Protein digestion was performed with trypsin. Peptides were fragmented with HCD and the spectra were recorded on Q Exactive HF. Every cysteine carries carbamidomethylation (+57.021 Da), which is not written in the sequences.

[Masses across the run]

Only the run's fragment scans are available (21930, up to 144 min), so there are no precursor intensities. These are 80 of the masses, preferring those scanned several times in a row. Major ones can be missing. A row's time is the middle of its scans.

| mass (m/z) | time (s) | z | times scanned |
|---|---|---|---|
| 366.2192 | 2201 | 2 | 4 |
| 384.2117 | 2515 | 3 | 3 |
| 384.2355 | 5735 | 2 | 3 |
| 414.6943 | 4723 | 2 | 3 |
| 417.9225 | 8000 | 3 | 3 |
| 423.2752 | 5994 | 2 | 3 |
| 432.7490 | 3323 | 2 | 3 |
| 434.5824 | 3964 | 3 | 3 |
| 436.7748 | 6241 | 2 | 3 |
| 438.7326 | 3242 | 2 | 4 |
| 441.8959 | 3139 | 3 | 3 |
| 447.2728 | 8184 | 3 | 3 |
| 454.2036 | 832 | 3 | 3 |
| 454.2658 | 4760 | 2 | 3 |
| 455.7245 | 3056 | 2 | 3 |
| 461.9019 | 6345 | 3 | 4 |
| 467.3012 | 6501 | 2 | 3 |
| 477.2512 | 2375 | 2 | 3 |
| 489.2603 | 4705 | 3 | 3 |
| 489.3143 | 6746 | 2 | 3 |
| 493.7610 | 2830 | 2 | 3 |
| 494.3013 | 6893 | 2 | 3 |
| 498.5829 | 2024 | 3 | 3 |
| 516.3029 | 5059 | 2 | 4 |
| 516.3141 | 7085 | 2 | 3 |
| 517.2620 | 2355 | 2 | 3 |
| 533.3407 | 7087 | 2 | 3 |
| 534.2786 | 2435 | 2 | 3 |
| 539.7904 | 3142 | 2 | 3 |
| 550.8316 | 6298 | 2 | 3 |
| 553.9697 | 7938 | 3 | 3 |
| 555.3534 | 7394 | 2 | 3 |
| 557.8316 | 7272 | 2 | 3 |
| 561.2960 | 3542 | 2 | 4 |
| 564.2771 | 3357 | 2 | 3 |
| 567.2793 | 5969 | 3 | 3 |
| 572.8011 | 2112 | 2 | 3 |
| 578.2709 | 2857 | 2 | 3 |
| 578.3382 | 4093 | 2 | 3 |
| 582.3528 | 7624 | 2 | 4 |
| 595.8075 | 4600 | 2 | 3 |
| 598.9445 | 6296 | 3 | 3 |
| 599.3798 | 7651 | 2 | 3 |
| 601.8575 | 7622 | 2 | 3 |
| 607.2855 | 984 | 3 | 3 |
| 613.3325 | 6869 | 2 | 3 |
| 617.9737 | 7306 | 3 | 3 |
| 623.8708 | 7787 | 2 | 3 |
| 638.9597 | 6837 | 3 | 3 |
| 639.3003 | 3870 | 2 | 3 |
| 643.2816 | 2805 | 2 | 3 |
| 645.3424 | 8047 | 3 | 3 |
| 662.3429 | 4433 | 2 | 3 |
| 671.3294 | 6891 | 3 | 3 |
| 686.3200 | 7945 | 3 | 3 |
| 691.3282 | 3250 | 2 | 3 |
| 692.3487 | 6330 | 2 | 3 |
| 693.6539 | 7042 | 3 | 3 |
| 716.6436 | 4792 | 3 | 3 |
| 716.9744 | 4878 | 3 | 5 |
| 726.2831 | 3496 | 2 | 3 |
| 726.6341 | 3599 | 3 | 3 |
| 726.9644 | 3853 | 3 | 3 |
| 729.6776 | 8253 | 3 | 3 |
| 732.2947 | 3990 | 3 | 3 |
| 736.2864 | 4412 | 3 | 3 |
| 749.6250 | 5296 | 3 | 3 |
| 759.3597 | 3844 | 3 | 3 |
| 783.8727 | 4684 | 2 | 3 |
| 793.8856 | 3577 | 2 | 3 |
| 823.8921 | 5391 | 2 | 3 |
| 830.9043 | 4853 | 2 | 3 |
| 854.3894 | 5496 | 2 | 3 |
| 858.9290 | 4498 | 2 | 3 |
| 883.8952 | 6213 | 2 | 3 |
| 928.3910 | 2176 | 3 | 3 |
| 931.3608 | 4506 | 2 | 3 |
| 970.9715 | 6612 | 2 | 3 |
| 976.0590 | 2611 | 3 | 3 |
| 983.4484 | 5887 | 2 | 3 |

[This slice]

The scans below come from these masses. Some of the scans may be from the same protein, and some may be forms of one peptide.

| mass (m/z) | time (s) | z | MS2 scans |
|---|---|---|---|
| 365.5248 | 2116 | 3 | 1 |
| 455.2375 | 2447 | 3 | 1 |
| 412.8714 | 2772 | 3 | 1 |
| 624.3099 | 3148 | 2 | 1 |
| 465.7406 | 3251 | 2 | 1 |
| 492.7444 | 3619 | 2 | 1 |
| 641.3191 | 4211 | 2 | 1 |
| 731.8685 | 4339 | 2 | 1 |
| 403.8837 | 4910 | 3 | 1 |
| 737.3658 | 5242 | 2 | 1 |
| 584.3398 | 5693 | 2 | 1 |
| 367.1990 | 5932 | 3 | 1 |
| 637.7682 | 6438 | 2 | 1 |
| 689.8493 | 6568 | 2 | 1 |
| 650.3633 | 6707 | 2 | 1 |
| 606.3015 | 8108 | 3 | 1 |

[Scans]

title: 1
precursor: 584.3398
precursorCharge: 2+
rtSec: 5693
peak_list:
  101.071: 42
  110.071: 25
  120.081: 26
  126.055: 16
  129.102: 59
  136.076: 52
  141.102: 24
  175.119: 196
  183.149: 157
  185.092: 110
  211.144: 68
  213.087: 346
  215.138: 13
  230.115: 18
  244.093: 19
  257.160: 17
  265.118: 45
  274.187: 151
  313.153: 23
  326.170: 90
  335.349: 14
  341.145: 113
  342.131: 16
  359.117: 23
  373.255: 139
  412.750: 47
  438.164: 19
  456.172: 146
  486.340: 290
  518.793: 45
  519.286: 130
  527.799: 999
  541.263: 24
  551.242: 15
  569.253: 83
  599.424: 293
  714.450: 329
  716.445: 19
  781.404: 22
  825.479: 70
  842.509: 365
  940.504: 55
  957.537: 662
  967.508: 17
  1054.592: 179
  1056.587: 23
Best hit: LPDQDILVVR 99%
Assignments:
101.071  imm(Q)
175.119  y1
183.149  a2
185.092  int(PD-28)
211.144  b2
213.087  int(PD)
244.093  int(DQ)
257.160  y2-17
274.187  y2
326.170  b3
341.145  int(PDQ)
359.117  int(DQD)
373.255  y3
412.750  y7-18^2
456.172  int(PDQD)
486.340  y4
518.793  y9-18^2
519.286  y9-17^2
527.799  y9^2
541.263  a5
551.242  b5-18
569.253  b5
599.424  y5
714.450  y6
825.479  y7-17
842.509  y7
940.504  y8-17
957.537  y8
1054.592  y9

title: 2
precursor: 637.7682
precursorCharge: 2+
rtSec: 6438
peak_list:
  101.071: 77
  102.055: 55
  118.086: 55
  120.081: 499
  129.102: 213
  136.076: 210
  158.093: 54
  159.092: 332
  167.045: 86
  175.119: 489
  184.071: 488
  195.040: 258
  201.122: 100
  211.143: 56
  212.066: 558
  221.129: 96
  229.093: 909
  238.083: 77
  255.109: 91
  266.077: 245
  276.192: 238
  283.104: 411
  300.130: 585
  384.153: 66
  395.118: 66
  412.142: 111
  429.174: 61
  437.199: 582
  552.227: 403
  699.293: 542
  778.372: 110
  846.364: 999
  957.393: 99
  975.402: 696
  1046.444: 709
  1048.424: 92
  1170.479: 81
Best hit: NNAEFFDMMR 99%
Assignments:
102.055  imm(E)
120.081  imm(F)
158.093  y1-17
175.119  y1
212.066  b2-17
229.093  b2
283.104  b3-17
300.130  b3
412.142  b4-17
429.174  b4
437.199  y3
552.227  y4
699.293  y5
846.364  y6
957.393  y7-18
975.402  y7
1046.444  y8

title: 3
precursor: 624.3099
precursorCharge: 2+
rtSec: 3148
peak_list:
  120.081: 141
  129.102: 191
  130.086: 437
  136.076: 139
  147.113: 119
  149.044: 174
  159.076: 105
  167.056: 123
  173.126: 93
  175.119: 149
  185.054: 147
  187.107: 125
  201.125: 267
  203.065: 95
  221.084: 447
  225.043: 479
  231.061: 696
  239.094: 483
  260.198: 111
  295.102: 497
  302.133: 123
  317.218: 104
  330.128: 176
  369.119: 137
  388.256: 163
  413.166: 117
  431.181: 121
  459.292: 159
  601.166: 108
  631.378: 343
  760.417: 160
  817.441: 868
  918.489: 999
Best hit: DDVTGEATAAGLK 99%
Assignments:
129.102  y1-18
130.086  y1-17
147.113  y1
159.076  int(TG)
201.125  int(VT)
203.065  a2
231.061  b2
260.198  y2
302.133  a3
317.218  y3
330.128  b3
388.256  y4
413.166  b4-18
431.181  b4
459.292  y5
631.378  y7
760.417  y8
817.441  y9
918.489  y10

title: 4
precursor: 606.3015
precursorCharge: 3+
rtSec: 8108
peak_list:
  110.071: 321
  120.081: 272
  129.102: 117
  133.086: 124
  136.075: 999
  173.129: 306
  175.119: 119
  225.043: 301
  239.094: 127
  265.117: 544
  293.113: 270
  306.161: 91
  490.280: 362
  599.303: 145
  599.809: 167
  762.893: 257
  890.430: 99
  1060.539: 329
Best hit: YELDVHGIDDAVALMR 90%
Assignments:
110.071  imm(H)
136.075  imm(Y)
175.119  y1
265.117  a2
293.113  b2
306.161  y2
490.280  y4
599.303  y11^2
599.809  y11^2 iso1
762.893  y14^2
890.430  y8
1060.539  y10

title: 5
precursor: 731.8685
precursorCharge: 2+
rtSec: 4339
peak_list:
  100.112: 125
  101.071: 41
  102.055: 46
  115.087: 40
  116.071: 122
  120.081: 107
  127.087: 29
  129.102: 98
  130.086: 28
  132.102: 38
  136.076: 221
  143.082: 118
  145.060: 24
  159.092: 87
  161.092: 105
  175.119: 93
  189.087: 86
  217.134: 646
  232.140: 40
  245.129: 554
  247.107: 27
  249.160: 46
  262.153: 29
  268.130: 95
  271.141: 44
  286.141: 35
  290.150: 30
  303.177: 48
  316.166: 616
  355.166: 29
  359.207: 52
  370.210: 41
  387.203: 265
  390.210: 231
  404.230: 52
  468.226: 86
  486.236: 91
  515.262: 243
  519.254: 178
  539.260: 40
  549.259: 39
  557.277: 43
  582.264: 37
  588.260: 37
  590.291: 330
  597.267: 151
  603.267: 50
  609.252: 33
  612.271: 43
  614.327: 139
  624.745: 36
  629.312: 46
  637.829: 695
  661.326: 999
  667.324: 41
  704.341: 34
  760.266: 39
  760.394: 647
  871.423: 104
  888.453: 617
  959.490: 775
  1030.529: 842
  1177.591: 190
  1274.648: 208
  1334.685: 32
Best hit: STPFAAQVAAESAGR 99%
Assignments:
101.071  imm(Q)
102.055  imm(E)
115.087  int(AA-28)
120.081  imm(F)
143.082  int(AA)
161.092  a2
175.119  y1
189.087  b2
217.134  int(PF-28)
232.140  y2
245.129  int(PF)
268.130  b3-18
271.141  int(AAQ)
286.141  b3
290.150  int(FAA)
303.177  y3
316.166  int(PFA)
370.210  int(AAQV)
387.203  int(PFAA)
390.210  y4
486.236  b5-18
515.262  int(PFAAQ)
519.254  y5
557.277  b6-18
590.291  y6
614.327  int(PFAAQV)
629.312  y13-17^2
637.829  y13^2
661.326  y7
760.394  y8
871.423  y9-17
888.453  y9
959.490  y10
1030.529  y11
1177.591  y12
1274.648  y13

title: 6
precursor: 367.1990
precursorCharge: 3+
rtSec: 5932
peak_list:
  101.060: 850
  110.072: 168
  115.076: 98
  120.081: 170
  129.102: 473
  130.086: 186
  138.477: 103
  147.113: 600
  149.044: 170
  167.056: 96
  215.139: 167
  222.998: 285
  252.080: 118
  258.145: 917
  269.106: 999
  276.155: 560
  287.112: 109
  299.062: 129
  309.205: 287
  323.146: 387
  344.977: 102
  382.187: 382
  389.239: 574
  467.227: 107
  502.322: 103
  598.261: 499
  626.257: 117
Best hit: MHLTDLIEK 99%
Assignments:
110.072  imm(H)
129.102  y1-18
130.086  y1-17
147.113  y1
215.139  int(LT)
258.145  y2-18
269.106  b2
276.155  y2
382.187  b3
389.239  y3
467.227  int(HLTD)
502.322  y4
598.261  b5

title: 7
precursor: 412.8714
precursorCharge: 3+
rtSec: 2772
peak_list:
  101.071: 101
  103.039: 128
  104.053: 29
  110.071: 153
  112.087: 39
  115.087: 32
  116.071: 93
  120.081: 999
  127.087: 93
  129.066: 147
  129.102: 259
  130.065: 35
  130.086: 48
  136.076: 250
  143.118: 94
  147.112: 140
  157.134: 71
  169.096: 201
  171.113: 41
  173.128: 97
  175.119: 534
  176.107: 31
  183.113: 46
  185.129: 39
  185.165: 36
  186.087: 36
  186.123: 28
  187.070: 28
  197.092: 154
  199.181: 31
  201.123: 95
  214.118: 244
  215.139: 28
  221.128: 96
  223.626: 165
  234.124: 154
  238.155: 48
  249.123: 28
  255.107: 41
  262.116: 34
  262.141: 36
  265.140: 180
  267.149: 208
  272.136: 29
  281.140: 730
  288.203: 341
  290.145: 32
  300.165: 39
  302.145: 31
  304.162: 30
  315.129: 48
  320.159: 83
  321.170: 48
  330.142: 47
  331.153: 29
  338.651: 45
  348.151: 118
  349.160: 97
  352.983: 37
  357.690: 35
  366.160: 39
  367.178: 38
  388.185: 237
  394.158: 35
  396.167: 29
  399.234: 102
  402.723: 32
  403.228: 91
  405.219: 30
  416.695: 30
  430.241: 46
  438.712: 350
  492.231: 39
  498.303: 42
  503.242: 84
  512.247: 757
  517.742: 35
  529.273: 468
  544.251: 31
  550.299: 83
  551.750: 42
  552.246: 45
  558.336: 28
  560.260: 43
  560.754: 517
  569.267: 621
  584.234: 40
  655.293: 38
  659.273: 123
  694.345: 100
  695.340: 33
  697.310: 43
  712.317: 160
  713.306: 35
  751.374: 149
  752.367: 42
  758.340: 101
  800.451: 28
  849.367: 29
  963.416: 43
Best hit: VNFTVDDRDR 99%
Assignments:
112.087  imm(R-17)
120.081  imm(F)
173.128  int(TV-28)
175.119  y1
183.113  int(TV-18)
186.123  a2
197.092  b2-17
201.123  int(TV)
214.118  b2
221.128  int(FT-28)
223.626  y3^2
234.124  int(NF-28)
249.123  int(FT)
262.116  int(NF)
272.136  y2-18
281.140  y4^2
290.145  y2
330.142  y5-17^2
338.651  y5^2
388.185  y6^2
438.712  y7^2
503.242  y8-18^2
512.247  y8^2
544.251  y4-17
560.260  y9-18^2
560.754  y9-17^2
569.267  y9^2
659.273  y5-17
758.340  y6-17

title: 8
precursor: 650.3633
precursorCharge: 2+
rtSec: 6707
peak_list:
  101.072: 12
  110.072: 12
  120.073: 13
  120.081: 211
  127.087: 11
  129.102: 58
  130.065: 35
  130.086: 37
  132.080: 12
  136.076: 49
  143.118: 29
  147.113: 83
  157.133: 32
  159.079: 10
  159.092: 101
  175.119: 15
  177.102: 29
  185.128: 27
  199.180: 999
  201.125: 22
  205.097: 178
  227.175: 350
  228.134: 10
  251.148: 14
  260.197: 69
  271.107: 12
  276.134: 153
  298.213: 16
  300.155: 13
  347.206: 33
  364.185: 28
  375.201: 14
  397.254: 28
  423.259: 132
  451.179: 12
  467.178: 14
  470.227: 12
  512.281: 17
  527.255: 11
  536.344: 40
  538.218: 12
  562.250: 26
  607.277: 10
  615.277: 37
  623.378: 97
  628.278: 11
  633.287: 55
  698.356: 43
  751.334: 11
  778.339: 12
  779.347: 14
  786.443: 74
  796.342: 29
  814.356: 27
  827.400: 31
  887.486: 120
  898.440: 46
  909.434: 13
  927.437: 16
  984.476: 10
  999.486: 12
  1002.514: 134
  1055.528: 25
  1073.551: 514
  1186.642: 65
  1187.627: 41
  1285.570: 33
Best hit: LLADTYSLYLK 99%
Assignments:
129.102  y1-18
130.086  y1-17
136.076  imm(Y)
147.113  y1
157.133  int(LA-28)
185.128  int(LA)
199.180  a2
201.125  int(SL)
227.175  b2
260.197  y2
298.213  b3
300.155  int(LAD)
364.185  int(YSL)
423.259  y3
451.179  int(ADTY)
467.178  int(DTYS)
536.344  y4
623.378  y5
786.443  y6
887.486  y7
1002.514  y8
1073.551  y9
1186.642  y10
Likely interfering peptide: FGAVWTGDNTAEWDHLK, charge 3, m/z 649.64; its peaks: b2 205.097, b3 276.134, b4 375.201, y3 397.254, y4 512.281, y6 827.400, y7 898.440, y8 999.486

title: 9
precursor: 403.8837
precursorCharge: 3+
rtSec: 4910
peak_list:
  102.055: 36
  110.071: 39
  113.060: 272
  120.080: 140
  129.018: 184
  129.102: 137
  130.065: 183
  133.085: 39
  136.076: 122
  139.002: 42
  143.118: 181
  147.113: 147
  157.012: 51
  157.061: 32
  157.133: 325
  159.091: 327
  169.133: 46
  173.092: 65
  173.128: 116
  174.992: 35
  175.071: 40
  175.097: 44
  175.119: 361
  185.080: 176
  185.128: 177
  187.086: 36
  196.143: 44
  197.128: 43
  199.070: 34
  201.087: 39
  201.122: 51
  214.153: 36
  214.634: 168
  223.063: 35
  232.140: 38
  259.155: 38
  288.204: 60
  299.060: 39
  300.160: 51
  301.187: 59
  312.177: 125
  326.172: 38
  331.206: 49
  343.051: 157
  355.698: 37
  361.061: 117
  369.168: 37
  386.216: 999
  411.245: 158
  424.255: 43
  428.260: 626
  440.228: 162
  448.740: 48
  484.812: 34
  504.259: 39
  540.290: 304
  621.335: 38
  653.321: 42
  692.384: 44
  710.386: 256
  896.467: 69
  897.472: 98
Best hit: LAEWGIEVHR 99%
Assignments:
102.055  imm(E)
110.071  imm(H)
157.133  a2
159.091  imm(W)
175.119  y1
185.128  b2
312.177  y2
355.698  y6^2
411.245  y3
440.228  y7-17^2
448.740  y7^2
504.259  y8-18^2
540.290  y4
692.384  y6-18
710.386  y6
896.467  y7

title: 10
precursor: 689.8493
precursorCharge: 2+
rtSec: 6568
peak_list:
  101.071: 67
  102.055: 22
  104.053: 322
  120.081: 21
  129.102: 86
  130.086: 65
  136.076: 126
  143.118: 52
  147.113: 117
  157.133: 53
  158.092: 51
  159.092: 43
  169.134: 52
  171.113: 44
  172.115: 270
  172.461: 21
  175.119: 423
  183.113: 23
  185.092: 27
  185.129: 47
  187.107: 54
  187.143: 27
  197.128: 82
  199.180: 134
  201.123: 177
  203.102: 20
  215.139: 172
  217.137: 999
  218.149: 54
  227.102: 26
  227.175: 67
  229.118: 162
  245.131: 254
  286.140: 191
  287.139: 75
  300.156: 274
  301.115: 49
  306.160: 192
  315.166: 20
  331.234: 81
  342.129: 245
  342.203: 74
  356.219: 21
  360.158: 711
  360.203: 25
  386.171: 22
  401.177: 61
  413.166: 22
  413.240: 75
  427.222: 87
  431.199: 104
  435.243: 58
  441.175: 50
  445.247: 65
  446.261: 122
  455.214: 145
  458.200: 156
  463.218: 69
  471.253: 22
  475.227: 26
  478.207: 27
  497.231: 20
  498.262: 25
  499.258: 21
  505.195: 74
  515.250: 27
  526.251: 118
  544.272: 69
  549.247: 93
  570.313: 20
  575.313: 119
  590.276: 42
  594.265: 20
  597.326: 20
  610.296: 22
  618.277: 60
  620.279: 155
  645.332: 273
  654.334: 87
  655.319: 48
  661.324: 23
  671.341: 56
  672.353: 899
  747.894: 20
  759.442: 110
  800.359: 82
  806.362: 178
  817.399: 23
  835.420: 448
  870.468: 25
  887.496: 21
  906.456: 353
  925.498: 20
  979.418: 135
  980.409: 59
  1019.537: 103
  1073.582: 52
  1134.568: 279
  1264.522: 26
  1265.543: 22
Best hit: MLDLAYPEDIAK 99%
Assignments:
102.055  imm(E)
104.053  imm(M)
129.102  y1-18
130.086  y1-17
136.076  imm(Y)
147.113  y1
157.133  int(LA-28)
185.129  int(LA)
201.123  y2-17
217.137  a2
218.149  y2
227.102  int(PE)
229.118  int(LD)
245.131  b2
300.156  int(DLA)
331.234  y3
342.129  int(PED)
342.203  int(LDL)
360.158  b3
413.240  int(LDLA)
445.247  int(LAYP)
446.261  y4
455.214  int(PEDI)
463.218  int(DLAY)
505.195  int(YPED)
526.251  int(PEDIA)
672.353  y6
835.420  y7
906.456  y8
1019.537  y9
1134.568  y10
Likely interfering peptide: LLEDVDDPVSVQLASNQVK, charge 3, m/z 690.37; its peaks: b2 227.175, b3 356.219, b5 570.313, y5 575.313, y8 887.496

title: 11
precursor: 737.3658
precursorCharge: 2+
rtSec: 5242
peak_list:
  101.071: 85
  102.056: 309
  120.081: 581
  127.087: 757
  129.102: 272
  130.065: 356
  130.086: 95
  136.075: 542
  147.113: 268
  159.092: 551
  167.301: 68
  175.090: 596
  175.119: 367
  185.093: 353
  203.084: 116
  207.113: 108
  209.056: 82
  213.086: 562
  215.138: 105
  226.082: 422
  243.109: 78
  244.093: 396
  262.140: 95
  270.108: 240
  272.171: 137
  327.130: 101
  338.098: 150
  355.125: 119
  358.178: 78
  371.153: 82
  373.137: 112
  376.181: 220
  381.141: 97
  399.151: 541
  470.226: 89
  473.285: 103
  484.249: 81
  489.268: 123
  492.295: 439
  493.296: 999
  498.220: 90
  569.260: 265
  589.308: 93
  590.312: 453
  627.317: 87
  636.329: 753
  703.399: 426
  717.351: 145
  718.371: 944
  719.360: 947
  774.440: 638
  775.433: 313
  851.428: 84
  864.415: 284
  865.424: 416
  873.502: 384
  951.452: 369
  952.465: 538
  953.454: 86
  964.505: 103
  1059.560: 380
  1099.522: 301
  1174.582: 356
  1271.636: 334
Best hit: AMPDGEVALTLNDK 99%
Assignments:
102.056  imm(E)
129.102  y1-18
130.086  y1-17
147.113  y1
175.090  a2
203.084  b2
262.140  y2
270.108  int(PDG)
358.178  y3-18
376.181  y3
399.151  int(PDGE)
489.268  y4
498.220  int(PDGEV)
590.312  y5
627.317  y12-18^2
636.329  y12^2
703.399  y6
774.440  y7
873.502  y8
1059.560  y10
1174.582  y11
1271.636  y12

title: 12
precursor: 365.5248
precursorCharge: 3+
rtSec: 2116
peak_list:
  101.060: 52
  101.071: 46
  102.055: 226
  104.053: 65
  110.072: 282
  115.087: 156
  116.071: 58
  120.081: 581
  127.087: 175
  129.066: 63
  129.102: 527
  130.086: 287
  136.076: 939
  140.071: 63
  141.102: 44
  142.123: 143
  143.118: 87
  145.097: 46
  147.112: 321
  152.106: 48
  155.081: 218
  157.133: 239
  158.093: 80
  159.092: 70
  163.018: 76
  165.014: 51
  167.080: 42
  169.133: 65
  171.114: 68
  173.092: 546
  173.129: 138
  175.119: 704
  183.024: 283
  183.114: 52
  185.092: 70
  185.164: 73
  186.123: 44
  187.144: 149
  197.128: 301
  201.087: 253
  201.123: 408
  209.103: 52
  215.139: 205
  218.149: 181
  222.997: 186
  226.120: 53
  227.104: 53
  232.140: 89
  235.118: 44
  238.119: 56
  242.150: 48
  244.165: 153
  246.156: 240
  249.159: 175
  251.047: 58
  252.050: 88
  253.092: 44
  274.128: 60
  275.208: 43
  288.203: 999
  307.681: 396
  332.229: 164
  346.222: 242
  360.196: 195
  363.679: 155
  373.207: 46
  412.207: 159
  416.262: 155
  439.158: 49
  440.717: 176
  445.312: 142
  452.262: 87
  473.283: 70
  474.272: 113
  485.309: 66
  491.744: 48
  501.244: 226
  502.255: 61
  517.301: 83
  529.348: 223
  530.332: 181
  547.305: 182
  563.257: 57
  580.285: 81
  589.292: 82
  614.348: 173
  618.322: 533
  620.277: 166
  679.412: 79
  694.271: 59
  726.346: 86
Best hit: LTGPHDADLR 99%
Assignments:
110.072  imm(H)
158.093  y1-17
175.119  y1
187.144  a2
197.128  b2-18
215.139  b2
244.165  a3
288.203  y2
363.679  y6^2
412.207  y7^2
439.158  int(HDAD)
440.717  y8^2
474.272  y4
589.292  y5
726.346  y6

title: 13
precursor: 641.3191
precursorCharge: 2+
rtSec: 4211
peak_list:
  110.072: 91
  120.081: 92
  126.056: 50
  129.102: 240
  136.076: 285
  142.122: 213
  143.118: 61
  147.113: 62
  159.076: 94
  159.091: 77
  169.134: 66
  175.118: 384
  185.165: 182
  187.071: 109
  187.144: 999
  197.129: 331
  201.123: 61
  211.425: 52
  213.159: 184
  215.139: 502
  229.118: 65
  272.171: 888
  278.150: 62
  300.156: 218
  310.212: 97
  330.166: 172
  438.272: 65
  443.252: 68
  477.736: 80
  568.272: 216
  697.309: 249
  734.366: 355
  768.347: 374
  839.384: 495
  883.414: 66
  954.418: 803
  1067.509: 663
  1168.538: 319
Best hit: ITLDAAETYER 99%
Assignments:
136.076  imm(Y)
159.076  int(DA-28)
175.118  y1
187.071  int(DA)
187.144  a2
197.129  b2-18
201.123  int(LD-28)
215.139  b2
229.118  int(LD)
300.156  int(LDA)
310.212  b3-18
330.166  int(TLD)
443.252  b4
568.272  y4
697.309  y5
768.347  y6
839.384  y7
954.418  y8
1067.509  y9
1168.538  y10

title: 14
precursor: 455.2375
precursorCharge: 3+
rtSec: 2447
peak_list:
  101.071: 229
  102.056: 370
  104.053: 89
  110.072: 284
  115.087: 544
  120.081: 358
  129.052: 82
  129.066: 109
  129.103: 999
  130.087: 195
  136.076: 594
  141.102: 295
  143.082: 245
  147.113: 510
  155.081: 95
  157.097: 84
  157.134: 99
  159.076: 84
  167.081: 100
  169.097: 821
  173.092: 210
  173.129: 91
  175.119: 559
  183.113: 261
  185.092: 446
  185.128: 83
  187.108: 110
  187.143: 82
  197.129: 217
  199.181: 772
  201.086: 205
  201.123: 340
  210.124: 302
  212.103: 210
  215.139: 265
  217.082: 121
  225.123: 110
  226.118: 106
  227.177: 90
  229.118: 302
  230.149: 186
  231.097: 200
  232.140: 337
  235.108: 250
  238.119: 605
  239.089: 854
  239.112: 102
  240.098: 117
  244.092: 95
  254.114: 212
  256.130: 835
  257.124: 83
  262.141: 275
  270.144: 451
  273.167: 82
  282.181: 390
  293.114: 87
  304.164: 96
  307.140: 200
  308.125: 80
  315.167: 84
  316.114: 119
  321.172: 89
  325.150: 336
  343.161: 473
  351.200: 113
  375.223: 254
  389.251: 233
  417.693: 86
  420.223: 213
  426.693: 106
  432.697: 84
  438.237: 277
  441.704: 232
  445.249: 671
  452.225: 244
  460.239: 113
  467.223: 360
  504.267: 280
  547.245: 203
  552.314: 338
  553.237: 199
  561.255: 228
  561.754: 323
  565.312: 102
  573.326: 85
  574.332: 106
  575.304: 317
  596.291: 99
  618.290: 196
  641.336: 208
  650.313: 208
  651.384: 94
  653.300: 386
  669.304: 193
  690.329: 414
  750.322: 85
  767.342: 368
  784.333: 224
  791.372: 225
Best hit: TKTEITDAEIDK 90%
Assignments:
102.056  imm(E)
129.103  y1-18
130.087  y1-17
147.113  y1
157.097  b3-18^2
230.149  b2
262.141  y2
375.223  y3
460.239  b4
504.267  y4
573.326  b5
575.304  y5
690.329  y6
791.372  y7

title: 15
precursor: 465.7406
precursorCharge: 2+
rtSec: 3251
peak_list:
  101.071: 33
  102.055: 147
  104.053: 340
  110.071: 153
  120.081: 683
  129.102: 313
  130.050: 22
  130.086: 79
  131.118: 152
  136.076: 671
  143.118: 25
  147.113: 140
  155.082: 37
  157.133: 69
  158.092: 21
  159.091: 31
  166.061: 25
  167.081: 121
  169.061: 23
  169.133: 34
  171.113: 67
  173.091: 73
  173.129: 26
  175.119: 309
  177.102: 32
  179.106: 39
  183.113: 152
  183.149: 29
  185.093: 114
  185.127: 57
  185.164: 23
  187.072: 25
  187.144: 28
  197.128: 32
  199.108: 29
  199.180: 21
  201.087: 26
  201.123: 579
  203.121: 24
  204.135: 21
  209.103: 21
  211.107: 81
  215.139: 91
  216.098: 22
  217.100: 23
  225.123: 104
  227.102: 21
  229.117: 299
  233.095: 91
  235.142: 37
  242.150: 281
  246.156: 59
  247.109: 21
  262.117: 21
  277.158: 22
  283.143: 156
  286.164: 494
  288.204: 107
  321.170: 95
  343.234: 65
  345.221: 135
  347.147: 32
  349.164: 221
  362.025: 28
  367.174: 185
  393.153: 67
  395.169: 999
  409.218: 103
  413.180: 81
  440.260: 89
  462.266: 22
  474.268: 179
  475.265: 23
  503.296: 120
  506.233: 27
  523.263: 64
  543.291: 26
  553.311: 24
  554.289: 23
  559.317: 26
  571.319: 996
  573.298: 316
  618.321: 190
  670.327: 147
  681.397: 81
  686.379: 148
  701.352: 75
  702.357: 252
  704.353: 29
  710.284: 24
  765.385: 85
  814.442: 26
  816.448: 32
Best hit: EVMPEGLR 99%
Assignments:
102.055  a1
104.053  imm(M)
158.092  y1-17
175.119  y1
201.123  a2
211.107  b2-18
229.117  b2
277.158  y5-18^2
286.164  y5^2
288.204  y2
345.221  y3
474.268  y4
553.311  y5-18
554.289  y5-17
571.319  y5
702.357  y6

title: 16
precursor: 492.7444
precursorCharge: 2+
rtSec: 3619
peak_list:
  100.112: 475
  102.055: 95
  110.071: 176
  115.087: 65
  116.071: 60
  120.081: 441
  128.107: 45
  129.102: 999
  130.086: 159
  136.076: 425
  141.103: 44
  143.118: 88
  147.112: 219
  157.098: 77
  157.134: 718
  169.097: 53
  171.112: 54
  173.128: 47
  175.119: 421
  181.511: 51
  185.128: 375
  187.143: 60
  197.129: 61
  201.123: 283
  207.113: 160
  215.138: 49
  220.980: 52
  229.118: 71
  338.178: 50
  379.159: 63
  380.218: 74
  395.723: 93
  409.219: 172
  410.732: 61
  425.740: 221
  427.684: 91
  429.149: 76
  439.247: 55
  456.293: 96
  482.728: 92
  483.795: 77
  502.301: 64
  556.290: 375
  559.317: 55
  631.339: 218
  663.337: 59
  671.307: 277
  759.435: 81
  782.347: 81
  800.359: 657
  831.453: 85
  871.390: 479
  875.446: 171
Best hit: LAEDFAYR 99%
Assignments:
102.055  imm(E)
120.081  imm(F)
136.076  imm(Y)
157.134  a2
175.119  y1
185.128  b2
338.178  y2
409.219  y3
427.684  y7-17^2
556.290  y4
671.307  y5
782.347  y6-18
800.359  y6
871.390  y7

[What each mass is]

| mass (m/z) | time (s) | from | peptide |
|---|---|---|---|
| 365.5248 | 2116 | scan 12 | LTGPHDADLR |
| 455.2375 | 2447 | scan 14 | TKTEITDAEIDK |
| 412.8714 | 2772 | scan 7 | VNFTVDDRDR |
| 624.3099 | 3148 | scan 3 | DDVTGEATAAGLK |
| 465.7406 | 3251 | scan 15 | EVMPEGLR |
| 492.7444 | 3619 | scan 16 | LAEDFAYR |
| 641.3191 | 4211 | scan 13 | ITLDAAETYER |
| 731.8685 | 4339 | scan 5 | STPFAAQVAAESAGR |
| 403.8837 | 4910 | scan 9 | LAEWGIEVHR |
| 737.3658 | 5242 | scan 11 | AMPDGEVALTLNDK |
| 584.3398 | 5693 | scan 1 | LPDQDILVVR |
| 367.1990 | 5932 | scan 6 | MHLTDLIEK |
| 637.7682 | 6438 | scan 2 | NNAEFFDMMR |
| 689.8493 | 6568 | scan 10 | MLDLAYPEDIAK |
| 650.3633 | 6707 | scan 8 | LLADTYSLYLK |
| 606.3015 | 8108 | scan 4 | YELDVHGIDDAVALMR |